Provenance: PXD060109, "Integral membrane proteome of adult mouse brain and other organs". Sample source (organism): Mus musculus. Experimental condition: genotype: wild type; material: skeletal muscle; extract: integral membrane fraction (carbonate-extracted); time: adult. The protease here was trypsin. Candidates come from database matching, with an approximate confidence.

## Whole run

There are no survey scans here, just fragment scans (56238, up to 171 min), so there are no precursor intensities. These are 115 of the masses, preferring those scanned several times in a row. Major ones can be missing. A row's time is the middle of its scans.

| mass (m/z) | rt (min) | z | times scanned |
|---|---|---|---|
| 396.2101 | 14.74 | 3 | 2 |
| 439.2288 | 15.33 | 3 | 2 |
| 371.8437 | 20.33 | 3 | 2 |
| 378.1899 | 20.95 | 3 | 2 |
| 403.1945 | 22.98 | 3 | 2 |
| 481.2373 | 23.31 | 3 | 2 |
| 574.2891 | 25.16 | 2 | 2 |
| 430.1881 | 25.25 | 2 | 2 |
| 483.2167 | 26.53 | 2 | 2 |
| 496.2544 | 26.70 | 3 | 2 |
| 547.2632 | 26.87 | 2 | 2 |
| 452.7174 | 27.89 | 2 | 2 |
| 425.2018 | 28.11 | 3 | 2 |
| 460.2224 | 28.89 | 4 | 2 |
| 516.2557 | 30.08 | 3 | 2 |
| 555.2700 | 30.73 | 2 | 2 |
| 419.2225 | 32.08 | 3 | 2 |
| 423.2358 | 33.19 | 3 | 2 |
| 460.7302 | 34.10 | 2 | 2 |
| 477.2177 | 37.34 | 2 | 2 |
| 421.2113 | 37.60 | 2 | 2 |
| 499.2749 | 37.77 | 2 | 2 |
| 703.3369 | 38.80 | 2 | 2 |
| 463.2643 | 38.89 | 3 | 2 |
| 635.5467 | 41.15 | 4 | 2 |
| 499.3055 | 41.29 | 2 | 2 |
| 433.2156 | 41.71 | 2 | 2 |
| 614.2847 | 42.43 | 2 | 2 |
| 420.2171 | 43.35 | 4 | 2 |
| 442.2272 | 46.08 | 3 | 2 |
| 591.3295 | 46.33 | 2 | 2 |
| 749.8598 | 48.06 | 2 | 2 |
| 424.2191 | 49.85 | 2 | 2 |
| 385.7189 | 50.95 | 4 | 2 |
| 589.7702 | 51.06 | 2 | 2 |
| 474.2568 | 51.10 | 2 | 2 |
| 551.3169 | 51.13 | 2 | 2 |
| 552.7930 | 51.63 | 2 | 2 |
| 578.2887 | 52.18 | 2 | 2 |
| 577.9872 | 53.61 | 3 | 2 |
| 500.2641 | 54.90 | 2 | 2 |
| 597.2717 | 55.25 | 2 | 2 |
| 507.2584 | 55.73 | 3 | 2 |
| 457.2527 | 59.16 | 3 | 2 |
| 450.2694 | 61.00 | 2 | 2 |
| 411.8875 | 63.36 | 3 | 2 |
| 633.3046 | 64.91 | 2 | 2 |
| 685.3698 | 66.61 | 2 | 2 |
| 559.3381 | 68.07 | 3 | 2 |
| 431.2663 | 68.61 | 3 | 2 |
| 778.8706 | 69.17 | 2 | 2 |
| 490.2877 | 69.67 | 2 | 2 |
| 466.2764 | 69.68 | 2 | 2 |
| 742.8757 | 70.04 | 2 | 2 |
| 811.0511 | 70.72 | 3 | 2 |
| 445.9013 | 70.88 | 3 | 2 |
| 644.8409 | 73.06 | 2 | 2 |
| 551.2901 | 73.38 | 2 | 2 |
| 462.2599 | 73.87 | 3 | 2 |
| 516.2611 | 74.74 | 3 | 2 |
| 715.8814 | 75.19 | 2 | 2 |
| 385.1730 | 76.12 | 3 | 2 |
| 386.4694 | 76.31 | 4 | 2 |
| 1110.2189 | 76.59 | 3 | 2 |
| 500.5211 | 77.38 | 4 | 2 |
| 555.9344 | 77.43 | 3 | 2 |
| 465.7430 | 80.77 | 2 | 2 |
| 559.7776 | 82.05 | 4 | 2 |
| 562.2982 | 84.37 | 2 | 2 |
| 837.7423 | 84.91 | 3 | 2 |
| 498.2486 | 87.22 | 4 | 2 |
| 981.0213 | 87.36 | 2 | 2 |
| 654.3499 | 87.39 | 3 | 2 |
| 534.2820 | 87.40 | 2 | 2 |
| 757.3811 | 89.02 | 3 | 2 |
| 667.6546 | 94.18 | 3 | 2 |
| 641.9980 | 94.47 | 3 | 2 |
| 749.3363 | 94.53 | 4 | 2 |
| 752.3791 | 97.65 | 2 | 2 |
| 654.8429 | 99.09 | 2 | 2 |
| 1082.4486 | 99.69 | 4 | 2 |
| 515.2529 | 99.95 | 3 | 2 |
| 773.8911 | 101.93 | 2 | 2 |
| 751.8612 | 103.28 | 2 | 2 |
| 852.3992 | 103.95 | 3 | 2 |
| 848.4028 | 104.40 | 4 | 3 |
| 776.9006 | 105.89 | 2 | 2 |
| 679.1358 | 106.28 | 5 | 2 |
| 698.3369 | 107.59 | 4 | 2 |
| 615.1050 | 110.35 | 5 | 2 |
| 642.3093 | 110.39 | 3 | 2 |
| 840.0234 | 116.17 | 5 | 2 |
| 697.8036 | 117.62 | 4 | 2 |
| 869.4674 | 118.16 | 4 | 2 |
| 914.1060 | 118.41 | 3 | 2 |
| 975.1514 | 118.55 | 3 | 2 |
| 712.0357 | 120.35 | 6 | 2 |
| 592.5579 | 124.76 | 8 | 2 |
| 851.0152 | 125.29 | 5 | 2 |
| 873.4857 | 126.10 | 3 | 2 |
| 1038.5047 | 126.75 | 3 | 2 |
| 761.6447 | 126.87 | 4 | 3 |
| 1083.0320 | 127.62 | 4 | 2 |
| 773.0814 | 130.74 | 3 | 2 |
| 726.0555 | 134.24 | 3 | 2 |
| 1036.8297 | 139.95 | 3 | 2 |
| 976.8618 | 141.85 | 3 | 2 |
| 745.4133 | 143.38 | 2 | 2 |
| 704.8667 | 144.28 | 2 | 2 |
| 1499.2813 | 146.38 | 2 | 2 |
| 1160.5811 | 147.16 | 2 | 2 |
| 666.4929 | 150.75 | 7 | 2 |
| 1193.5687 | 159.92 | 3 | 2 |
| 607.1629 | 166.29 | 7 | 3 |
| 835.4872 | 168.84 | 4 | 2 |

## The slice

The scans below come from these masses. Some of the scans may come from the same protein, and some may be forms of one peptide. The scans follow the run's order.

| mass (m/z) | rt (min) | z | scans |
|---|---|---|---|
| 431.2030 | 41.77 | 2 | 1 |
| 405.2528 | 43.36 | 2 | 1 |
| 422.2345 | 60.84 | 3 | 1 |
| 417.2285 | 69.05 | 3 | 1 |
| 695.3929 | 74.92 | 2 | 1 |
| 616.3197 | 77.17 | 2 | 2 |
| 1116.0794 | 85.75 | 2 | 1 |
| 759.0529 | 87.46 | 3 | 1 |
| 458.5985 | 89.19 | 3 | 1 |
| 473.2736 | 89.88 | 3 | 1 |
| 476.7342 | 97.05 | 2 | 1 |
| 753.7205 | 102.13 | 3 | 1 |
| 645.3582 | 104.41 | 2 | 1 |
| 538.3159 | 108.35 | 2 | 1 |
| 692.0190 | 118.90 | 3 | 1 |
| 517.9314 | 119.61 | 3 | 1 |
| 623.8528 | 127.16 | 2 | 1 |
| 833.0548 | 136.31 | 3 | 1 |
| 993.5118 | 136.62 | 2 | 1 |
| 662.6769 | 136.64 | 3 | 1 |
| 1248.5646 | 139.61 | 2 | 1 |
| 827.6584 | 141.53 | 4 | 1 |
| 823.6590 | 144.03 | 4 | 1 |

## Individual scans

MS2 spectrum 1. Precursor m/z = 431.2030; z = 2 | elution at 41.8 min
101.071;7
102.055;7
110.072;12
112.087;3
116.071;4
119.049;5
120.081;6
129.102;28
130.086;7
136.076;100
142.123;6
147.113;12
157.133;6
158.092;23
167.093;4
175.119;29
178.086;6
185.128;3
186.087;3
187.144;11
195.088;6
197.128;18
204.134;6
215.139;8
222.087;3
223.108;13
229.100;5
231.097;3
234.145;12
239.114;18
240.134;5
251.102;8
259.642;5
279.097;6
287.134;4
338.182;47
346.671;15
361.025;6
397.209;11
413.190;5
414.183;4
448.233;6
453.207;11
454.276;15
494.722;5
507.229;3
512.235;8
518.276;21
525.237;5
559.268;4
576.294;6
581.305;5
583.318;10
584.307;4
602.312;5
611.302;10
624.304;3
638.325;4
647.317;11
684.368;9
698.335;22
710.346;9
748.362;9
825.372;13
Candidate peptides:
1. YSVDYSK (99%)
Source protein: ATP-sensitive inward rectifier potassium channel 11 (Kcnj11, Q61743) (or a close relative)
Fragment matches: 129.102 -> y1-H2O | 130.086 -> y1-NH3 | 136.076 -> imm(Y) | 147.113 -> y1 | 223.108 -> a2 | 234.145 -> y2 | 251.102 -> b2 | 397.209 -> y3 | 512.235 -> y4 | 611.302 -> y5 | 698.335 -> y6
Probable second peptide in the scan: ITHTGQVYDEKDYR/4 at m/z 431.96, with 175.119 -> y1 | 215.139 -> b2 | 338.182 -> y2 | 453.207 -> y3 | 581.305 -> y4 | 638.325 -> b6 | 710.346 -> y5 | 825.372 -> y6

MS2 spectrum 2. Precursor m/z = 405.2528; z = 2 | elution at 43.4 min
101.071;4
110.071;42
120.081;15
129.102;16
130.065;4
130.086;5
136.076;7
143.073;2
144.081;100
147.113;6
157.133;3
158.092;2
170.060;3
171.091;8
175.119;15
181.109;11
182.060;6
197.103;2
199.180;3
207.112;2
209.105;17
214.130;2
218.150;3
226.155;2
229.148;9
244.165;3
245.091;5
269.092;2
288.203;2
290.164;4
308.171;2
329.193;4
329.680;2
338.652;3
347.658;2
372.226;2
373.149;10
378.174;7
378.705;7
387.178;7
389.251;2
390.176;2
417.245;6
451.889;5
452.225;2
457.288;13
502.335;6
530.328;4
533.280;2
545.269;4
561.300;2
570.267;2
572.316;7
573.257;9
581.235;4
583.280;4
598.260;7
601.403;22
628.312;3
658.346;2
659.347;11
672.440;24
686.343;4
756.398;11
Candidate peptides:
1. HAVITLR (99%)
Source protein: ATP-sensitive inward rectifier potassium channel 11 (Kcnj11, Q61743)
Fragment matches: 110.071 -> imm(H) | 158.092 -> y1-NH3 | 175.119 -> y1 | 181.109 -> a2 | 209.105 -> b2 | 288.203 -> y2 | 290.164 -> b3-H2O | 308.171 -> b3 | 372.226 -> y3-NH3 | 389.251 -> y3 | 502.335 -> y4 | 601.403 -> y5 | 672.440 -> y6

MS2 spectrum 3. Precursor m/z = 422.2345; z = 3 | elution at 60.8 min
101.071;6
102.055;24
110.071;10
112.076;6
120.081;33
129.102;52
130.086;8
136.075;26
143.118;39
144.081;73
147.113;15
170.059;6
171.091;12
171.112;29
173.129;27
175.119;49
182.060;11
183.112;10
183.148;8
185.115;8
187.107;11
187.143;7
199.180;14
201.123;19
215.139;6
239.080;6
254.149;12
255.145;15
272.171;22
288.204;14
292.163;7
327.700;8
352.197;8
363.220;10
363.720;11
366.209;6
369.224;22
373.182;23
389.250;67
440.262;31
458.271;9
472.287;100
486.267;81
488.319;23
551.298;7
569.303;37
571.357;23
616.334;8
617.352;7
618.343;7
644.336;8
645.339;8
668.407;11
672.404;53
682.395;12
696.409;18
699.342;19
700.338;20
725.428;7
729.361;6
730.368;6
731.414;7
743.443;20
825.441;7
Candidate peptides:
1. LKYENEVTLR (95%)
Source protein: Keratin, type I cytoskeletal 10 (Krt10, P02535) (or a close relative), a common contaminant
Fragment matches: 102.055 -> imm(E) | 136.075 -> imm(Y) | 175.119 -> y1 | 288.204 -> y2 | 366.209 -> y6 2+ | 389.250 -> y3 | 488.319 -> y4 | 617.352 -> y5 | 731.414 -> y6
Probable second peptide in the scan: RSELPLEAPPR/3 at m/z 422.24, with 272.171 -> y2 | 369.224 -> y3 | 373.182 -> b3 | 440.262 -> y4 | 486.267 -> b4 | 569.303 -> y5 | 696.409 -> b6

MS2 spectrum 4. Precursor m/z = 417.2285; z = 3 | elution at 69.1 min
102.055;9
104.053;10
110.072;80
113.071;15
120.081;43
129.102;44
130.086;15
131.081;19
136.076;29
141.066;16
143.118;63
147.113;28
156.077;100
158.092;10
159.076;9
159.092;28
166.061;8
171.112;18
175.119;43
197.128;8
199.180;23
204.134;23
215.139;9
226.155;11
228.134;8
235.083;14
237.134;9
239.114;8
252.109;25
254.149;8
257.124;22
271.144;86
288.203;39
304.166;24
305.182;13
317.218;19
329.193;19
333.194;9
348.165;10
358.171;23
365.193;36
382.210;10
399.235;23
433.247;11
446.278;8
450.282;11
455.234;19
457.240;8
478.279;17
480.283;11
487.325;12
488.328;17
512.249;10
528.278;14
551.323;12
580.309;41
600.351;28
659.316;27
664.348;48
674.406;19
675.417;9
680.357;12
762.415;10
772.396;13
Candidate peptides:
1. ILNHIMAVTTH (99%)
Source protein: NADH dehydrogenase [ubiquinone] iron-sulfur protein 2, mitochondrial (Ndufs2, Q91WD5)
Fragment matches: 104.053 -> imm(M) | 110.072 -> imm(H) | 156.077 -> y1 | 199.180 -> a2 | 239.114 -> y2-H2O | 257.124 -> y2 | 358.171 -> y3 | 365.193 -> int LNH | 450.282 -> a4 | 455.234 -> y8 2+ | 457.240 -> y4 | 478.279 -> b4 | 512.249 -> y9 2+ | 528.278 -> y5 | 659.316 -> y6 | 772.396 -> y7

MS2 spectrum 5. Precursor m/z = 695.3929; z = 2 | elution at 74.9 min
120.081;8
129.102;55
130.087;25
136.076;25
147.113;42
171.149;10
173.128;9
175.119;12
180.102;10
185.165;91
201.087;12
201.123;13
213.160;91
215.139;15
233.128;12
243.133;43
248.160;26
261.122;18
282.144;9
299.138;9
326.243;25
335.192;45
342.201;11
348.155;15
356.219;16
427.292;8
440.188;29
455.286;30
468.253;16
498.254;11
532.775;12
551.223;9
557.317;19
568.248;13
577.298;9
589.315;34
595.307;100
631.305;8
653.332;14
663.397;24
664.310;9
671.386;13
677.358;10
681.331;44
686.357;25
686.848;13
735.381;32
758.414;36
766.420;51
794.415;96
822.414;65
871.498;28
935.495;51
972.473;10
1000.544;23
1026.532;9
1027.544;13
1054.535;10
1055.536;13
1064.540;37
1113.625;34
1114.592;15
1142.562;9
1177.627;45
Candidate peptides:
1. LVLELSGEM[Oxidation]VRK (99%)
Source protein: NADH dehydrogenase [ubiquinone] iron-sulfur protein 2, mitochondrial (Ndufs2, Q91WD5)
Fragment matches: 129.102 -> y1-H2O | 130.087 -> y1-NH3 | 147.113 -> y1 | 185.165 -> a2 | 213.160 -> b2 | 326.243 -> b3 | 342.201 -> int VLE | 356.219 -> int LEL | 427.292 -> a4 | 455.286 -> b4 | 468.253 -> y8 2+ | 532.775 -> y9 2+ | 557.317 -> y10-CH4SO 2+ | 589.315 -> y10 2+ | 663.397 -> precursor-CH4SO 2+ | 671.386 -> y6-CH4SO | 735.381 -> y6 | 758.414 -> y7-CH4SO | 822.414 -> y7 | 871.498 -> y8-CH4SO | 935.495 -> y8 | 1000.544 -> y9-CH4SO | 1064.540 -> y9 | 1113.625 -> y10-CH4SO | 1177.627 -> y10

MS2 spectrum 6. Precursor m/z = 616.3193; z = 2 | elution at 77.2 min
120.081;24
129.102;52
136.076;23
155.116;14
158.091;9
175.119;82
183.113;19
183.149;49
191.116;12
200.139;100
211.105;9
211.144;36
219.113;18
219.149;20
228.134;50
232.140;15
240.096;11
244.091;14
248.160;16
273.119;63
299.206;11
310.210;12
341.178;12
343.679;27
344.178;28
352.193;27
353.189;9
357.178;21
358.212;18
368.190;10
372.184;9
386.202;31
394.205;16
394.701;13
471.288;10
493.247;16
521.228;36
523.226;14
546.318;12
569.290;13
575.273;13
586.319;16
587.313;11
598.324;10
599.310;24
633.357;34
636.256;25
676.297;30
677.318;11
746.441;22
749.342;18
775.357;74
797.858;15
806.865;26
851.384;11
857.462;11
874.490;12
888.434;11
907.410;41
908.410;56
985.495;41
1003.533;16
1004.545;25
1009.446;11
Candidate peptides:
1. FVPIVAEEDGR (99%)
Source protein: ATP-sensitive inward rectifier potassium channel 11 (Kcnj11, Q61743)
Fragment matches: 120.081 -> imm(F) | 158.091 -> y1-NH3 | 175.119 -> y1 | 219.149 -> a2 | 232.140 -> y2 | 310.210 -> int VPI | 493.247 -> y9 2+ | 775.357 -> y7 | 888.434 -> y8 | 985.495 -> y9

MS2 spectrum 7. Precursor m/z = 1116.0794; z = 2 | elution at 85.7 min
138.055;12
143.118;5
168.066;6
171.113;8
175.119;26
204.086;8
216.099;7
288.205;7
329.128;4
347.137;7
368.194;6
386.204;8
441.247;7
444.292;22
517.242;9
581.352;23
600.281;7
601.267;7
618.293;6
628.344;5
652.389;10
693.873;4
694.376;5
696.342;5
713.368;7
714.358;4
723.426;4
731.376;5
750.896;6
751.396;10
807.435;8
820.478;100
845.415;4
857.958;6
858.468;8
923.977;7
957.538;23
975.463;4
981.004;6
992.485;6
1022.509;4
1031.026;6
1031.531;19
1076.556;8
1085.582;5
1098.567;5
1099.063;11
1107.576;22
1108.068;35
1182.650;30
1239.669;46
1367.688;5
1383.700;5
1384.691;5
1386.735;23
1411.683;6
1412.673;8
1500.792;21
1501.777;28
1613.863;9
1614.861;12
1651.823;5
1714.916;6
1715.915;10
Candidate peptides:
1. AVTNMTLNFGPQHPAAHGVLR (99%)
Source protein: NADH dehydrogenase [ubiquinone] iron-sulfur protein 2, mitochondrial (Ndufs2, Q91WD5)
Fragment matches: 143.118 -> a2 | 171.113 -> b2 | 175.119 -> y1 | 216.099 -> int TN | 288.205 -> y2 | 329.128 -> int TNM-H2O | 347.137 -> int TNM | 368.194 -> b4-H2O | 386.204 -> b4 | 444.292 -> y4 | 517.242 -> b5 | 581.352 -> y5 | 600.281 -> b6-H2O | 601.267 -> b6-NH3 | 618.293 -> b6 | 652.389 -> y6 | 693.873 -> y13 2+ | 694.376 -> y13 2+ 13C | 713.368 -> b7-H2O | 723.426 -> y7 | 731.376 -> b7 | 750.896 -> y14 2+ | 751.396 -> y14 2+ 13C | 807.435 -> y15 2+ | 820.478 -> y8 | 845.415 -> b8 | 857.958 -> y16 2+ | 858.468 -> y16 2+ 13C | 957.538 -> y9 | 975.463 -> b9-NH3 | 992.485 -> b9 | 1022.509 -> y19-NH3 2+ | 1031.026 -> y19 2+ | 1107.576 -> precursor-NH3 2+ | 1182.650 -> y11 | 1239.669 -> y12 | 1386.735 -> y13 | 1411.683 -> b13 | 1500.792 -> y14 | 1613.863 -> y15 | 1614.861 -> y15 13C | 1714.916 -> y16 | 1715.915 -> y16 13C

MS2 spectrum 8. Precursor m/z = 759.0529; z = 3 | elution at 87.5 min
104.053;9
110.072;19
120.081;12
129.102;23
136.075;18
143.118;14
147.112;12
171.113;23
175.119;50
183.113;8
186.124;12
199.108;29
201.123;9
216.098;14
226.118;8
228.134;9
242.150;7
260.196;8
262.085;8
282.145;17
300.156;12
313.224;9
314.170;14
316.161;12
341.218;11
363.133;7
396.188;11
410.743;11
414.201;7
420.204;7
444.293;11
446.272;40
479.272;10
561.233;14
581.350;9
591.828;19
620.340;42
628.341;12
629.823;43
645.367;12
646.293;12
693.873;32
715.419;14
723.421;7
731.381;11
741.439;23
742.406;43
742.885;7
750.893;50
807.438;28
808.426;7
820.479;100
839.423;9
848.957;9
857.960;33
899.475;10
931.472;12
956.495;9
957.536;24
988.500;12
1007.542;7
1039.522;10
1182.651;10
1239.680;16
Compared with scan 7, the neutral mass is about 43.99 Da heavier. Shared peaks include that scan's y8, y9, y11, y12, y13 2+, y14 2+, y15 2+ and y16 2+. Moved by the same mass: that scan's b5 to 561.233.
Candidate peptides:
1. [Formyl]-AVTNM[Oxidation]TLNFGPQHPAAHGVLR (80%)
2. AVT[Formyl]NM[Oxidation]TLNFGPQHPAAHGVLR (5%)
3. other (15%)
The site of the modification is ambiguous.
Source protein: NADH dehydrogenase [ubiquinone] iron-sulfur protein 2, mitochondrial (Ndufs2, Q91WD5)
Fragment matches, taking the likeliest candidate: 104.053 -> imm(M) | 110.072 -> imm(H) | 120.081 -> imm(F) | 171.113 -> a2 | 175.119 -> y1 | 183.113 -> int VT-H2O | 199.108 -> b2 | 201.123 -> int VT | 216.098 -> int TN | 226.118 -> int PQ | 228.134 -> int LN | 262.085 -> int NM[Oxidation] | 282.145 -> b3-H2O | 300.156 -> b3 | 363.133 -> int TNM[Oxidation] | 396.188 -> b4-H2O | 410.743 -> y8 2+ | 414.201 -> b4 | 444.293 -> y4 | 479.272 -> y9 2+ | 561.233 -> b5 | 581.350 -> y5 | 591.828 -> y11 2+ | 620.340 -> y12 2+ | 693.873 -> y13 2+ | 723.421 -> y7 | 750.893 -> y14 2+ | 807.438 -> y15 2+ | 820.479 -> y8 | 848.957 -> y16-H2O 2+ | 857.960 -> y16 2+ | 899.475 -> y17-CH4SO 2+ | 931.472 -> y17 2+ | 956.495 -> y18-CH4SO 2+ | 957.536 -> y9 | 988.500 -> y18 2+ | 1182.651 -> y11 | 1239.680 -> y12

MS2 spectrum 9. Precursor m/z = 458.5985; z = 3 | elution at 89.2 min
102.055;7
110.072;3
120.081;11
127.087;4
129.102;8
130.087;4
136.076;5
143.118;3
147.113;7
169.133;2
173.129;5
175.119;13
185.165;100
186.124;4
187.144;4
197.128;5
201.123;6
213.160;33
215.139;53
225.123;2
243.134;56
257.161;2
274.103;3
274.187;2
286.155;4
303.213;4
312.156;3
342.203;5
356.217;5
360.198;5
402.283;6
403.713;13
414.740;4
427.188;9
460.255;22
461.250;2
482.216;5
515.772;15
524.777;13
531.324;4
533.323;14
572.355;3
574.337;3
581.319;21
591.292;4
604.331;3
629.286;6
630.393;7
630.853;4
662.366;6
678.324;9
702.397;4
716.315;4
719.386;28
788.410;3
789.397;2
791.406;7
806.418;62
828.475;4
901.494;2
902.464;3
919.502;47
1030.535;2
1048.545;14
Against scan 5, the neutral mass is about 16.00 Da lighter. Recurring here: scan 5's b2 and y1. Shifted by that mass, divided by the ion's charge: scan 5's y6 to 719.386, y7 to 806.418, y8 to 919.502, y8 2+ to 460.255, y9 to 1048.545.
Candidate peptides:
1. LVLELSGEMVRK (99%)
Source protein: NADH dehydrogenase [ubiquinone] iron-sulfur protein 2, mitochondrial (Ndufs2, Q91WD5)
Fragment matches: 102.055 -> imm(E) | 129.102 -> y1-H2O | 130.087 -> y1-NH3 | 147.113 -> y1 | 173.129 -> int LS-CO | 185.165 -> a2 | 201.123 -> int LS | 213.160 -> b2 | 215.139 -> int LE-CO | 225.123 -> int LE-H2O | 243.134 -> int LE | 274.103 -> int SGE | 303.213 -> y2 | 342.203 -> int VLE | 356.217 -> int LEL | 360.198 -> y6 2+ | 402.283 -> y3 | 403.713 -> y7 2+ | 460.255 -> y8 2+ | 515.772 -> y9-H2O 2+ | 524.777 -> y9 2+ | 533.323 -> y4 | 581.319 -> y10 2+ | 630.853 -> y11 2+ | 662.366 -> y5 | 719.386 -> y6 | 788.410 -> y7-H2O | 789.397 -> y7-NH3 | 806.418 -> y7 | 901.494 -> y8-H2O | 919.502 -> y8 | 1030.535 -> y9-H2O | 1048.545 -> y9

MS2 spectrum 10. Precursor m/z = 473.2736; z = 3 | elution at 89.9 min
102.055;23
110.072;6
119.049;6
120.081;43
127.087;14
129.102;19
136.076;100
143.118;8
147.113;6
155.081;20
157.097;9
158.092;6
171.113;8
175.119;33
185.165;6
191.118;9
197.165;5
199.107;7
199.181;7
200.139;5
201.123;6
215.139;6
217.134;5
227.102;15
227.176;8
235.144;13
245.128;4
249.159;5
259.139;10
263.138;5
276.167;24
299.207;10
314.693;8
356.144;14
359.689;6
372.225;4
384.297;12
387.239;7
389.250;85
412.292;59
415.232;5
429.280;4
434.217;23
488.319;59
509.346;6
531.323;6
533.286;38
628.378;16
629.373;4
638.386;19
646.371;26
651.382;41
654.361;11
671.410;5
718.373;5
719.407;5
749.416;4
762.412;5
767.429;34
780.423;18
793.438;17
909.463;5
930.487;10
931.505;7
Candidate peptides:
1. KGIIPEEYVLTR (99%)
Source protein: ATP-sensitive inward rectifier potassium channel 11 (Kcnj11, Q61743)
Fragment matches: 102.055 -> imm(E) | 136.076 -> imm(Y) | 143.118 -> int GI-CO | 158.092 -> y1-NH3 | 171.113 -> int GI | 175.119 -> y1 | 199.107 -> int PE-CO | 199.181 -> int II-CO | 215.139 -> int LT | 227.102 -> int PE | 227.176 -> int II | 235.144 -> int YV-CO | 259.139 -> y2-NH3 | 263.138 -> int YV | 276.167 -> y2 | 299.207 -> b3 | 356.144 -> int PEE | 372.225 -> y3-NH3 | 384.297 -> a4 | 389.250 -> y3 | 412.292 -> b4 | 488.319 -> y4 | 509.346 -> b5 | 638.386 -> b6 | 651.382 -> y5 | 749.416 -> b7-H2O | 762.412 -> y6-H2O | 767.429 -> b7 | 780.423 -> y6 | 909.463 -> y7 | 930.487 -> b8
Probable second peptide in the scan: GPFLVAMGR/2 at m/z 474.26, with 155.081 -> b2 | 415.232 -> b4 | 434.217 -> y4 | 533.286 -> y5 | 646.371 -> y6 | 793.438 -> y7

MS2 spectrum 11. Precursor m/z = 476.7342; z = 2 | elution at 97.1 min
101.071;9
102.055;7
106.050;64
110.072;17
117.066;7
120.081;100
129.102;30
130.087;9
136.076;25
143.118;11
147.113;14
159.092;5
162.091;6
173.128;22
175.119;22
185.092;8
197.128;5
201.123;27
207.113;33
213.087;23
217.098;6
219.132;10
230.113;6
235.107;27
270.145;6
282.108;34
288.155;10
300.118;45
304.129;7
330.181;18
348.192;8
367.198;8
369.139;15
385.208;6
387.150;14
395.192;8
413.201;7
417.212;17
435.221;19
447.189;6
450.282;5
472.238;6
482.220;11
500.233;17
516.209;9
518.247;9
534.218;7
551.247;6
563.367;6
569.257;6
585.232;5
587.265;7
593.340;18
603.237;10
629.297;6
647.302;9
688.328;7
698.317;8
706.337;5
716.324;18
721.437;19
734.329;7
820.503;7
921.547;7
Candidate peptides:
1. FSISPDSLS (99%)
Source protein: ATP-sensitive inward rectifier potassium channel 11 (Kcnj11, Q61743)
Fragment matches: 106.050 -> y1 | 120.081 -> imm(F) | 185.092 -> int SP | 201.123 -> y2-H2O | 207.113 -> a2 | 213.087 -> int PD | 217.098 -> b2-H2O | 219.132 -> y2 | 235.107 -> b2 | 282.108 -> int SPD-H2O | 288.155 -> y3-H2O | 300.118 -> int SPD | 330.181 -> b3-H2O | 348.192 -> b3 | 385.208 -> int SISP | 387.150 -> int SPDS | 413.201 -> int ISPD | 417.212 -> b4-H2O | 435.221 -> b4 | 500.233 -> y5-H2O | 518.247 -> y5 | 587.265 -> y6-H2O | 629.297 -> b6-H2O | 647.302 -> b6 | 706.337 -> a7 | 716.324 -> b7-H2O | 734.329 -> b7

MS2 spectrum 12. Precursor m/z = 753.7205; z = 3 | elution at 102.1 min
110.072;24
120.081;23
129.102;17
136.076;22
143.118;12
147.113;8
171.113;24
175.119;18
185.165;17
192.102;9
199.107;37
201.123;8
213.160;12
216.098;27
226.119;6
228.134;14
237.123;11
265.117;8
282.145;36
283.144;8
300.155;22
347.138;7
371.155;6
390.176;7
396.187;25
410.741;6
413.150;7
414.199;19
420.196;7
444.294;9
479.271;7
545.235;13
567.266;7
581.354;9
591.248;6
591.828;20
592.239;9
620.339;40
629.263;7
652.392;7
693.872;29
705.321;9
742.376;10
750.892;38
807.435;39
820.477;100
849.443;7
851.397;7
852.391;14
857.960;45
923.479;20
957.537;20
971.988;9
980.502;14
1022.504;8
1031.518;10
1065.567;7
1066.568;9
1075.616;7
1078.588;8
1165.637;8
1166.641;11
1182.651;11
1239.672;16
Relative to scan 7, this peptide measures about 28.00 Da heavier. Recurring here: scan 7's y8, y9, y11, y12, y13 2+, y14 2+, y15 2+ and y16 2+. Shifted by that mass: that scan's b2 to 199.107, b4 to 414.199, b5 to 545.235.
Candidate peptides:
1. [Formyl]-AVTNMTLNFGPQHPAAHGVLR (85%)
2. other (15%)
Source protein: NADH dehydrogenase [ubiquinone] iron-sulfur protein 2, mitochondrial (Ndufs2, Q91WD5)
Fragment matches: 110.072 -> imm(H) | 120.081 -> imm(F) | 171.113 -> a2 | 175.119 -> y1 | 185.165 -> int VL-CO | 199.107 -> b2 | 201.123 -> int VT | 213.160 -> int VL | 216.098 -> int TN | 226.119 -> int PQ | 228.134 -> int LN | 282.145 -> b3-H2O | 300.155 -> b3 | 347.138 -> int TNM | 396.187 -> b4-H2O | 410.741 -> y8 2+ | 414.199 -> b4 | 420.196 -> int GPQH | 444.294 -> y4 | 479.271 -> y9 2+ | 545.235 -> b5 | 581.354 -> y5 | 591.828 -> y11 2+ | 620.339 -> y12 2+ | 629.263 -> b6-NH3 | 652.392 -> y6 | 693.872 -> y13 2+ | 742.376 -> y14-NH3 2+ | 750.892 -> y14 2+ | 807.435 -> y15 2+ | 820.477 -> y8 | 849.443 -> y16-NH3 2+ | 857.960 -> y16 2+ | 923.479 -> y17 2+ | 957.537 -> y9 | 971.988 -> y18-NH3 2+ | 980.502 -> y18 2+ | 1022.504 -> y19-NH3 2+ | 1182.651 -> y11 | 1239.672 -> y12

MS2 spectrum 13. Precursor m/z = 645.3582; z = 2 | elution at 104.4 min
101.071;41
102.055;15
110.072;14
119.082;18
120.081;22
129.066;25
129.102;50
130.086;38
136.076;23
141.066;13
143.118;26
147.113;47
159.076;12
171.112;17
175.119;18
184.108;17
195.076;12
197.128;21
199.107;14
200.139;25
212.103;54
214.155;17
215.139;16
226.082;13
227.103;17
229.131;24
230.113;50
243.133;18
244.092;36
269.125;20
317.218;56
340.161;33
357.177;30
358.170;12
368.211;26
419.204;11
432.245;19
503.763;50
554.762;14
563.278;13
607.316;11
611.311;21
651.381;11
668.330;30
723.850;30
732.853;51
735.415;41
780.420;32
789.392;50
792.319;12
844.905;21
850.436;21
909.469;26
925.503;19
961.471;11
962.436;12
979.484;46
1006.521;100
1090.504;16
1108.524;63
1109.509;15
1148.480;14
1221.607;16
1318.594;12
Against scan 10, the neutral mass is about 128.10 Da lighter. Shared peaks include scan 10's y1, y5, y6 and y7. Shifted by that mass: scan 10's b3 to 171.112 (b2 here).
Candidate peptides:
1. GIIPEEYVLTR (99%)
Source protein: ATP-sensitive inward rectifier potassium channel 11 (Kcnj11, Q61743)
Fragment matches: 102.055 -> imm(E) | 136.076 -> imm(Y) | 143.118 -> a2 | 171.112 -> b2 | 175.119 -> y1 | 503.763 -> y8 2+ | 651.381 -> y5 | 780.420 -> y6 | 909.469 -> y7 | 1006.521 -> y8
Probable second peptide in the scan: AGTQIENIEEDFRDGLK/3 at m/z 645.65, with 129.066 -> b2 | 147.113 -> y1 | 230.113 -> b3 | 317.218 -> y3 | 358.170 -> b4 | 432.245 -> y4 | 735.415 -> y6 | 850.436 -> y7 | 979.484 -> y8 | 1108.524 -> y9 | 1221.607 -> y10

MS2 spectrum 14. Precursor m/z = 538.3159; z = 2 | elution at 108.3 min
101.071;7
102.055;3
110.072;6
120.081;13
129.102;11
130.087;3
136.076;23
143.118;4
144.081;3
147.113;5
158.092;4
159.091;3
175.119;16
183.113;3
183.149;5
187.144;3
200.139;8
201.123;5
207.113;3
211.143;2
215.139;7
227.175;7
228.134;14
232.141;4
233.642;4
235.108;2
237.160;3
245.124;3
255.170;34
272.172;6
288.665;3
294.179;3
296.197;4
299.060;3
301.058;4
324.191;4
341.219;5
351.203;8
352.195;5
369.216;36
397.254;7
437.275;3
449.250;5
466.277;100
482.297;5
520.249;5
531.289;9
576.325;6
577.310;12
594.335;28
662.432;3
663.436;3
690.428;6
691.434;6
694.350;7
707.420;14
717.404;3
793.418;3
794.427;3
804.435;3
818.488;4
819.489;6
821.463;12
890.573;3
Candidate peptides:
1. [Formyl]-LLNIQPPPR (90%)
Source protein: NADH dehydrogenase [ubiquinone] iron-sulfur protein 2, mitochondrial (Ndufs2, Q91WD5)
Fragment matches: 101.071 -> imm(Q) | 158.092 -> y1-NH3 | 175.119 -> y1 | 200.139 -> int LN-CO | 227.175 -> a2 | 228.134 -> int LN | 233.642 -> y4 2+ | 237.160 -> b2-H2O | 255.170 -> b2 | 272.172 -> y2 | 341.219 -> a3 | 351.203 -> b3-H2O | 352.195 -> y3-NH3 | 369.216 -> b3 | 449.250 -> y4-NH3 | 466.277 -> y4 | 482.297 -> b4 | 577.310 -> y5-NH3 | 594.335 -> y5 | 804.435 -> y7-NH3 | 821.463 -> y7

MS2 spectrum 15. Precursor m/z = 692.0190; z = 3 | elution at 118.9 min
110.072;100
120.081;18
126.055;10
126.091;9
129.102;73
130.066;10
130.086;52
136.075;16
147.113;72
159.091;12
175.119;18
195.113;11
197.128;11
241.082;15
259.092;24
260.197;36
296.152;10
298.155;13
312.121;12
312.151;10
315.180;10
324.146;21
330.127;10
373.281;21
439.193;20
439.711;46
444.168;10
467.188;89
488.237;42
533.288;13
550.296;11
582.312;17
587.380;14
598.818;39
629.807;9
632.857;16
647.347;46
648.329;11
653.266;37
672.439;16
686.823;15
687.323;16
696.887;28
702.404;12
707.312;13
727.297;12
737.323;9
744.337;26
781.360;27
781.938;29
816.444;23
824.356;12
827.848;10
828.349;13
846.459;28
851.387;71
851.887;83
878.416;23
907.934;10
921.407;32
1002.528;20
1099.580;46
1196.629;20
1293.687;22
Candidate peptides:
1. [Formyl]-ETAHWKPPPWNDVDILK (85%)
2. other (15%)
Source protein: NADH dehydrogenase [ubiquinone] iron-sulfur protein 2, mitochondrial (Ndufs2, Q91WD5)
Fragment matches: 110.072 -> imm(H) | 129.102 -> y1-H2O | 130.086 -> y1-NH3 | 147.113 -> y1 | 159.091 -> imm(W) | 195.113 -> int PP | 241.082 -> b2-H2O | 259.092 -> b2 | 260.197 -> y2 | 296.152 -> int HW-CO | 312.121 -> b3-H2O | 315.180 -> int WK | 324.146 -> int HW | 330.127 -> b3 | 373.281 -> y3 | 439.193 -> a4 | 439.711 -> b7 2+ | 467.188 -> b4 | 488.237 -> b8 2+ | 550.296 -> y9 2+ | 582.312 -> y14 3+ | 587.380 -> y5 | 598.818 -> y10 2+ | 629.807 -> b10 2+ | 647.347 -> y11 2+ | 653.266 -> b5 | 686.823 -> b11 2+ | 687.323 -> b11 2+ 13C | 702.404 -> y6 | 707.312 -> int PPPWND | 744.337 -> b12 2+ | 781.360 -> b6 | 816.444 -> y7 | 851.387 -> b14 2+ | 851.887 -> b14 2+ 13C | 878.416 -> b7 | 907.934 -> b15 2+ | 1002.528 -> y8 | 1099.580 -> y9 | 1196.629 -> y10 | 1293.687 -> y11

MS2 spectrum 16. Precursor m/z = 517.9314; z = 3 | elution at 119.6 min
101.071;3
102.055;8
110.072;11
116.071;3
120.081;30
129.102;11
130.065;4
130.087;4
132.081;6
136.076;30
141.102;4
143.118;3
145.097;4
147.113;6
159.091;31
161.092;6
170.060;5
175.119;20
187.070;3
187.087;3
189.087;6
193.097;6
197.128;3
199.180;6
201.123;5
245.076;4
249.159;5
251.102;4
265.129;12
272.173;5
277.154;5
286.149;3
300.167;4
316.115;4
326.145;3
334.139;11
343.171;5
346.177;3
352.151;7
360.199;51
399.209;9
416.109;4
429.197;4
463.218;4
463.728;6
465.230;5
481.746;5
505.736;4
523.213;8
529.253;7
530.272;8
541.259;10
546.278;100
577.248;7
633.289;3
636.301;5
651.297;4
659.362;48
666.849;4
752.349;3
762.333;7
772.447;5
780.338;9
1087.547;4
Candidate peptides:
1. TSYLADEILWGQR (99%)
Source protein: ATP-sensitive inward rectifier potassium channel 11 (Kcnj11, Q61743)
Fragment matches: 101.071 -> imm(Q) | 102.055 -> imm(E) | 136.076 -> imm(Y) | 159.091 -> imm(W) | 161.092 -> a2 | 175.119 -> y1 | 187.070 -> int AD | 189.087 -> b2 | 245.076 -> int DE | 249.159 -> int YL-CO | 251.102 -> int SY | 265.129 -> y4-NH3 2+ | 277.154 -> int YL | 286.149 -> y2-NH3 | 316.115 -> int ADE | 334.139 -> b3-H2O | 343.171 -> y3-NH3 | 352.151 -> b3 | 360.199 -> y3 | 429.197 -> int LADE | 463.218 -> int YLAD | 465.230 -> b4 | 529.253 -> y4-NH3 | 546.278 -> y4 | 633.289 -> b6-H2O | 651.297 -> b6 | 659.362 -> y5 | 752.349 -> a7 | 762.333 -> b7-H2O | 772.447 -> y6 | 780.338 -> b7 | 1087.547 -> y9

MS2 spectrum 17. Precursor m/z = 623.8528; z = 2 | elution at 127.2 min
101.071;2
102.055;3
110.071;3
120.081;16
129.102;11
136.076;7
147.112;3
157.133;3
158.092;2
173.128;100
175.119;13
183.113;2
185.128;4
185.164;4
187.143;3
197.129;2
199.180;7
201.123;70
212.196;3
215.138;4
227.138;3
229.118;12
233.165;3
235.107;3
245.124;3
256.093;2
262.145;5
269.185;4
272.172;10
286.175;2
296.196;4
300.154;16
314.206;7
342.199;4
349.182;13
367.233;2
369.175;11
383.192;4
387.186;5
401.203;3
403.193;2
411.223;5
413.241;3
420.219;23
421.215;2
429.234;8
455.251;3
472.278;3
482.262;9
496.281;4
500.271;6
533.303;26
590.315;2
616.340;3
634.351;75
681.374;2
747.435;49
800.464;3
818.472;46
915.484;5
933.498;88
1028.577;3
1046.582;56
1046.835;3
Candidate peptides:
1. SLLDALTLASSR (99%)
Source protein: ATP-sensitive inward rectifier potassium channel 11 (Kcnj11, Q61743)
Fragment matches: 157.133 -> int AL-CO | 158.092 -> y1-NH3 | 173.128 -> a2 | 175.119 -> y1 | 183.113 -> b2-H2O | 185.128 -> int AL | 187.143 -> int LT-CO | 197.129 -> int LT-H2O | 201.123 -> b2 | 215.138 -> int LT | 229.118 -> int LD | 245.124 -> y2-NH3 | 286.175 -> int ALT | 296.196 -> b3-H2O | 300.154 -> int LDA | 314.206 -> b3 | 342.199 -> int LLD | 349.182 -> y3 | 401.203 -> int DALT | 403.193 -> y4-NH3 | 411.223 -> b4-H2O | 413.241 -> int LLDA | 420.219 -> y4 | 429.234 -> b4 | 472.278 -> a5 | 482.262 -> b5-H2O | 500.271 -> b5 | 533.303 -> y5 | 616.340 -> y6-H2O | 634.351 -> y6 | 747.435 -> y7 | 800.464 -> y8-H2O | 818.472 -> y8 | 915.484 -> y9-H2O | 933.498 -> y9 | 1028.577 -> y10-H2O | 1046.582 -> y10

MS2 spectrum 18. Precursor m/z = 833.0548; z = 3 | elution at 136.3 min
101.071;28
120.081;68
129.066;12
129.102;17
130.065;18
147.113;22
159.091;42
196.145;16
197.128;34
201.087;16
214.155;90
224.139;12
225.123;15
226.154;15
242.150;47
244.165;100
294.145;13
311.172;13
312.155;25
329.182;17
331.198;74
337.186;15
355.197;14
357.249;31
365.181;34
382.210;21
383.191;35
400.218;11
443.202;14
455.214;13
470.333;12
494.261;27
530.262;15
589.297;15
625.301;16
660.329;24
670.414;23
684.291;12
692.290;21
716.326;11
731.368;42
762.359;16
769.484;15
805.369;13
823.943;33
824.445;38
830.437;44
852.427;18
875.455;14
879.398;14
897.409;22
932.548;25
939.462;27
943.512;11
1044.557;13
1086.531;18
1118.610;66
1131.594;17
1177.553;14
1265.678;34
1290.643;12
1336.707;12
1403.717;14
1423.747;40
Candidate peptides:
1. QWQPDIEWAEQFSGAVMYPSK (85%)
2. QWQPDIEWAEQFSGAVMYSPK (5%)
Two adjacent residues could be the other way round.
Source protein: NADH dehydrogenase [ubiquinone] iron-sulfur protein 2, mitochondrial (Ndufs2, Q91WD5)
Fragment matches, taking the likeliest candidate: 101.071 -> a1 | 120.081 -> imm(F) | 129.102 -> y1-H2O | 147.113 -> y1 | 159.091 -> imm(W) | 331.198 -> y3 | 443.202 -> b3 | 455.214 -> int PDIE | 494.261 -> y4 | 625.301 -> y5 | 852.427 -> y8 | 879.398 -> b7-H2O | 897.409 -> b7 | 939.462 -> y9 | 1086.531 -> y10
Probable second peptide in the scan: QLSAFGEYVAEILPK/2 at m/z 832.95, with 242.150 -> b2 | 244.165 -> y2 | 329.182 -> b3 | 357.249 -> y3 | 400.218 -> b4 | 470.333 -> y4 | 670.414 -> y6 | 769.484 -> y7 | 932.548 -> y8 | 1118.610 -> y10 | 1265.678 -> y11 | 1336.707 -> y12 | 1423.747 -> y13

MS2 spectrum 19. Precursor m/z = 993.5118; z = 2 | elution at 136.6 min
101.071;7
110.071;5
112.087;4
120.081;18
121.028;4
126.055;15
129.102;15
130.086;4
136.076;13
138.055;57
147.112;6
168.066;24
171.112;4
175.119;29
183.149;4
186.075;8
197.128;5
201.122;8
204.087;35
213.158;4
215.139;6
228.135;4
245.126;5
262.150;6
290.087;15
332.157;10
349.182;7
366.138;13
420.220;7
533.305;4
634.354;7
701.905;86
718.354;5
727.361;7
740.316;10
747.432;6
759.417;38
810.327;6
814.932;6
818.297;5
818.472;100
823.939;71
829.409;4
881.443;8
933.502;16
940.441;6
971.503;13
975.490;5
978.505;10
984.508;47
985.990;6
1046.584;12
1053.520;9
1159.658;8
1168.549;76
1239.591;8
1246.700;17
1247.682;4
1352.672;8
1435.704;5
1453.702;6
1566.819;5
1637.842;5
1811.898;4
Compared with scan 17, this peptide measures about 739.32 Da heavier. Recurring here: scan 17's y3, y4, y5, y6, y7, y8, y9 and y10. Moved by the same mass: scan 17's b2 to 940.441 (b8 here), b3 to 1053.520 (b9 here), b4 to 1168.549 (b10 here), b5 to 1239.591 (b11 here).
Candidate peptides:
1. [Gln->pyro-Glu]-QLDEDRSLLDALTLASSR (99%)
Source protein: ATP-sensitive inward rectifier potassium channel 11 (Kcnj11, Q61743)
Fragment matches: 101.071 -> imm(Q) | 112.087 -> imm(R-NH3) | 175.119 -> y1 | 197.128 -> a2 | 201.122 -> int SL | 215.139 -> int LT | 245.126 -> y2-NH3 | 262.150 -> y2 | 332.157 -> y3-NH3 | 349.182 -> y3 | 420.220 -> y4 | 533.305 -> y5 | 634.354 -> y6 | 701.905 -> y13 2+ | 718.354 -> b13-H2O 2+ | 727.361 -> b13 2+ | 740.316 -> b6 | 747.432 -> y7 | 759.417 -> y14 2+ | 810.327 -> b7-NH3 | 814.932 -> y15-H2O 2+ | 818.472 -> y8 | 823.939 -> y15 2+ | 881.443 -> y16 2+ | 933.502 -> y9 | 940.441 -> b8 | 984.508 -> precursor-H2O 2+ | 1046.584 -> y10 | 1053.520 -> b9 | 1159.658 -> y11 | 1168.549 -> b10 | 1239.591 -> b11 | 1246.700 -> y12 | 1352.672 -> b12 | 1435.704 -> b13-H2O | 1453.702 -> b13 | 1566.819 -> b14 | 1637.842 -> b15 | 1811.898 -> b17

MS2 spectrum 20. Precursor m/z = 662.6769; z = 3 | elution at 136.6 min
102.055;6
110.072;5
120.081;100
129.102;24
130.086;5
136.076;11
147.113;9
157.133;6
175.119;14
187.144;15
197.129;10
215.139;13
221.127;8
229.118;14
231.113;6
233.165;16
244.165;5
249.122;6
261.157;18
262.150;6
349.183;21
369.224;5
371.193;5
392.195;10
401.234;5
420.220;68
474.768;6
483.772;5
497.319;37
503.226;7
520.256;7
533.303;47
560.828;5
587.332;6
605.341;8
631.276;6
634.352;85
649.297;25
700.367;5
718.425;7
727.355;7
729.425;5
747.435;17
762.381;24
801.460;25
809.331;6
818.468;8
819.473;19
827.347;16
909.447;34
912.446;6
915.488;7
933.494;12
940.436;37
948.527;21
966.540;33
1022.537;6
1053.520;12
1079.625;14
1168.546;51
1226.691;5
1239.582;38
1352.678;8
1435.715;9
The same neutral mass as scan 19, in a different charge state and at about the same time. The peaks in common include that scan's y2, y3, y4, y5, y6, y7, y8 and y9.
Candidate peptides:
1. [Gln->pyro-Glu]-QLDEDRSLLDALTLASSR (99%)
Source protein: ATP-sensitive inward rectifier potassium channel 11 (Kcnj11, Q61743)
Fragment matches: 102.055 -> imm(E) | 175.119 -> y1 | 187.144 -> int LT-CO | 197.129 -> a2 | 215.139 -> int LT | 229.118 -> int LD | 262.150 -> y2 | 349.183 -> y3 | 420.220 -> y4 | 533.303 -> y5 | 634.352 -> y6 | 727.355 -> b13 2+ | 729.425 -> y7-H2O | 747.435 -> y7 | 818.468 -> y8 | 827.347 -> b7 | 912.446 -> a8 | 915.488 -> y9-H2O | 933.494 -> y9 | 940.436 -> b8 | 1053.520 -> b9 | 1168.546 -> b10 | 1239.582 -> b11 | 1352.678 -> b12 | 1435.715 -> b13-H2O

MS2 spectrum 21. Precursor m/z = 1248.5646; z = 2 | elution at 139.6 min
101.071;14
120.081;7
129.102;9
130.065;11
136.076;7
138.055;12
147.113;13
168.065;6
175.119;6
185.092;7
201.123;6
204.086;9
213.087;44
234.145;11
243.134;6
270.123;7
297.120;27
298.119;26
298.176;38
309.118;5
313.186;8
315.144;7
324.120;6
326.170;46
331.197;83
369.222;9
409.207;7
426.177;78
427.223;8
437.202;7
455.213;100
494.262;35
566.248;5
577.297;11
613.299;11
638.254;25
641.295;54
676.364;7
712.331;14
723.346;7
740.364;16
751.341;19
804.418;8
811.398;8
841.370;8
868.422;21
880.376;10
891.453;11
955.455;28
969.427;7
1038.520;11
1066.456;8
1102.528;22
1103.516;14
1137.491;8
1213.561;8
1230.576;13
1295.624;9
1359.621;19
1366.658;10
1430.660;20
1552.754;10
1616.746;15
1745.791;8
Compared with scan 18, the neutral mass is about 1.03 Da lighter. The peaks in common include that scan's y1, y3 and y4.
Candidate peptides:
1. [Gln->pyro-Glu]-QWQPDIEWAEQFSGAVM[Oxidation]YPSK (99%)
Source protein: NADH dehydrogenase [ubiquinone] iron-sulfur protein 2, mitochondrial (Ndufs2, Q91WD5)
Fragment matches: 101.071 -> imm(Q) | 120.081 -> imm(F) | 129.102 -> y1-H2O | 136.076 -> imm(Y) | 147.113 -> y1 | 185.092 -> int PS | 213.087 -> int PD | 234.145 -> y2 | 243.134 -> int IE | 270.123 -> a2 | 298.119 -> b2 | 313.186 -> y3-H2O | 315.144 -> int WQ | 326.170 -> int PDI | 331.197 -> y3 | 426.177 -> b3 | 455.213 -> int PDIE | 494.262 -> y4 | 577.297 -> y5-CH4SO | 638.254 -> b5 | 641.295 -> y5 | 676.364 -> y6-CH4SO | 712.331 -> int PDIEWA | 723.346 -> y6-NH3 | 740.364 -> y6 | 751.341 -> b6 | 811.398 -> y7 | 868.422 -> y8 | 880.376 -> b7 | 891.453 -> y9-CH4SO | 955.455 -> y9 | 1038.520 -> y10-CH4SO | 1066.456 -> b8 | 1102.528 -> y10 | 1137.491 -> b9 | 1213.561 -> y11-NH3 | 1230.576 -> y11 | 1295.624 -> y12-CH4SO | 1359.621 -> y12 | 1366.658 -> y13-CH4SO | 1430.660 -> y13 | 1616.746 -> y14 | 1745.791 -> y15

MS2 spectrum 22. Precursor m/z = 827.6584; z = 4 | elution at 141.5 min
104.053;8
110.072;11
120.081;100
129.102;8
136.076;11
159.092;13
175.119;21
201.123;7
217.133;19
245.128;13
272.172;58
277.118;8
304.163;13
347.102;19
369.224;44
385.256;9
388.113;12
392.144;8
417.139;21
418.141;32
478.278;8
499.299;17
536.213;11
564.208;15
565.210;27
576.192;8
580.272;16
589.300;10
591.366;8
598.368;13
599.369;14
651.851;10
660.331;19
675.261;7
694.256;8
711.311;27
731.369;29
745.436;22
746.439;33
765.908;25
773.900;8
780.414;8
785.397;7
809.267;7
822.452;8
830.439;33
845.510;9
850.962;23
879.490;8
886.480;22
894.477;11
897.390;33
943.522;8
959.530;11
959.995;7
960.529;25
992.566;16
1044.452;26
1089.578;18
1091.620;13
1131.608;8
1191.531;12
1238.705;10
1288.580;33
Candidate peptides:
1. ILNHIMAVTTHALDIGAM[Oxidation]TPFFWMFEER (99%)
Source protein: NADH dehydrogenase [ubiquinone] iron-sulfur protein 2, mitochondrial (Ndufs2, Q91WD5)
Fragment matches: 104.053 -> imm(M) | 110.072 -> imm(H) | 120.081 -> imm(F) | 159.092 -> imm(W) | 175.119 -> y1 | 304.163 -> y2 | 478.278 -> b4 | 580.272 -> y4 | 591.366 -> b5 | 651.851 -> b12 2+ | 711.311 -> y5 | 765.908 -> b14 2+ | 822.452 -> b15 2+ | 850.962 -> b16 2+ | 886.480 -> b17 2+ | 897.390 -> y6 | 959.995 -> b18 2+ | 1044.452 -> y7 | 1191.531 -> y8 | 1288.580 -> y9

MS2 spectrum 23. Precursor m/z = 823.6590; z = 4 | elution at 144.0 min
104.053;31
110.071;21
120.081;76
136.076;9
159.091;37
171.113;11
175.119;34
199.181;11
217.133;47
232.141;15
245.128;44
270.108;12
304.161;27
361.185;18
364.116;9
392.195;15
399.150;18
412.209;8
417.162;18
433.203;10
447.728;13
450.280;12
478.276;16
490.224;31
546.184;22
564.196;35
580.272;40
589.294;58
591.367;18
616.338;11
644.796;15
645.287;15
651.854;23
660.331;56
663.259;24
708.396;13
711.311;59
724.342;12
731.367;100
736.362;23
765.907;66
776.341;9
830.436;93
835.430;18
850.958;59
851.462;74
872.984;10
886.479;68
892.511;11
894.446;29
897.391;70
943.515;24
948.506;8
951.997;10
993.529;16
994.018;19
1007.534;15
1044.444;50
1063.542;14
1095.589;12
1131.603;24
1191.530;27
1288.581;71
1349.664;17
Against scan 22, this peptide measures about 16.00 Da lighter. Shared peaks include scan 22's b17 2+, y1, y2, y4, y5, y6, y8 and y9. Moved by the same mass, divided by the ion's charge: that scan's b18 2+ to 951.997.
Candidate peptides:
1. ILNHIMAVTTHALDIGAMTPFFWMFEER (99%)
Source protein: NADH dehydrogenase [ubiquinone] iron-sulfur protein 2, mitochondrial (Ndufs2, Q91WD5)
Fragment matches: 104.053 -> imm(M) | 110.071 -> imm(H) | 120.081 -> imm(F) | 159.091 -> imm(W) | 171.113 -> int AV | 175.119 -> y1 | 199.181 -> a2 | 217.133 -> int PF-CO | 245.128 -> int PF | 304.161 -> y2 | 392.195 -> int PFF | 433.203 -> y3 | 450.280 -> a4 | 478.276 -> b4 | 580.272 -> y4 | 591.367 -> b5 | 616.338 -> b11 2+ | 644.796 -> y9 2+ | 651.854 -> b12 2+ | 708.396 -> b13 2+ | 711.311 -> y5 | 765.907 -> b14 2+ | 850.958 -> b16 2+ | 851.462 -> b16 2+ 13C | 886.479 -> b17 2+ | 892.511 -> b8 | 897.391 -> y6 | 951.997 -> b18 2+ | 993.529 -> b19-H2O 2+ | 994.018 -> b19-NH3 2+ | 1191.530 -> y8 | 1288.581 -> y9

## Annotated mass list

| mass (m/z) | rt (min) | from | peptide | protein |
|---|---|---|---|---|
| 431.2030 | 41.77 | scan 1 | YSVDYSK | Kcnj11 (or a close relative) |
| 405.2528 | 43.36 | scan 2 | HAVITLR | Kcnj11 |
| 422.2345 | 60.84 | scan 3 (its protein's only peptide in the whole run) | LKYENEVTLR | Krt10 (or a close relative), a contaminant (rests on one peptide) |
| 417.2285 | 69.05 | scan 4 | ILNHIMAVTTH | Ndufs2 |
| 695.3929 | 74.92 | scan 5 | LVLELSGEM[Oxidation]VRK | Ndufs2 |
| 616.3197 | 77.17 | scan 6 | FVPIVAEEDGR | Kcnj11 |
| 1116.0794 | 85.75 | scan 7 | AVTNMTLNFGPQHPAAHGVLR | Ndufs2 |
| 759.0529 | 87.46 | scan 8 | [Formyl]-AVTNM[Oxidation]TLNFGPQHPAAHGVLR (site uncertain) | Ndufs2 |
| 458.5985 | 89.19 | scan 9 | LVLELSGEMVRK | Ndufs2 |
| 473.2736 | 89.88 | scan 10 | KGIIPEEYVLTR | Kcnj11 |
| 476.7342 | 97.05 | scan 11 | FSISPDSLS | Kcnj11 |
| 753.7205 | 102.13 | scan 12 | [Formyl]-AVTNMTLNFGPQHPAAHGVLR | Ndufs2 |
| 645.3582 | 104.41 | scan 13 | GIIPEEYVLTR | Kcnj11 |
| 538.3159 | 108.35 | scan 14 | [Formyl]-LLNIQPPPR | Ndufs2 |
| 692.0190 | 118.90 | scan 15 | [Formyl]-ETAHWKPPPWNDVDILK | Ndufs2 |
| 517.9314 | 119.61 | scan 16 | TSYLADEILWGQR | Kcnj11 |
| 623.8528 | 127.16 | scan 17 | SLLDALTLASSR | Kcnj11 |
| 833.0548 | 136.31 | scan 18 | QWQPDIEWAEQFSGAVMYPSK | Ndufs2 |
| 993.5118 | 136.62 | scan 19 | [Gln->pyro-Glu]-QLDEDRSLLDALTLASSR | Kcnj11 |
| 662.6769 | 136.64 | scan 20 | [Gln->pyro-Glu]-QLDEDRSLLDALTLASSR | Kcnj11 |
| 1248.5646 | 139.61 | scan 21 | [Gln->pyro-Glu]-QWQPDIEWAEQFSGAVM[Oxidation]YPSK | Ndufs2 |
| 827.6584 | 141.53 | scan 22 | ILNHIMAVTTHALDIGAM[Oxidation]TPFFWMFEER | Ndufs2 |
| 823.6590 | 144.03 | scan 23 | ILNHIMAVTTHALDIGAMTPFFWMFEER | Ndufs2 |

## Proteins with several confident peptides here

- Scans 1, 2, 6, 10, 11, 13, 16, 17, 19 and 20: 9 peptides of ATP-sensitive inward rectifier potassium channel 11 (Kcnj11, Q61743). These scans cover residues 5-16, 186-192, 302-332, 348-365 and 382-390 of its 390 residues. 1 of the peptides could also come from a close relative.
- Scans 4, 5, 7, 8, 9, 12, 14, 15, 18, 21, 22 and 23: 7 peptides of NADH dehydrogenase [ubiquinone] iron-sulfur protein 2, mitochondrial (Ndufs2, Q91WD5). These scans cover residues 36-73, 76-108, 158-166 and 180-207 of its 463 residues.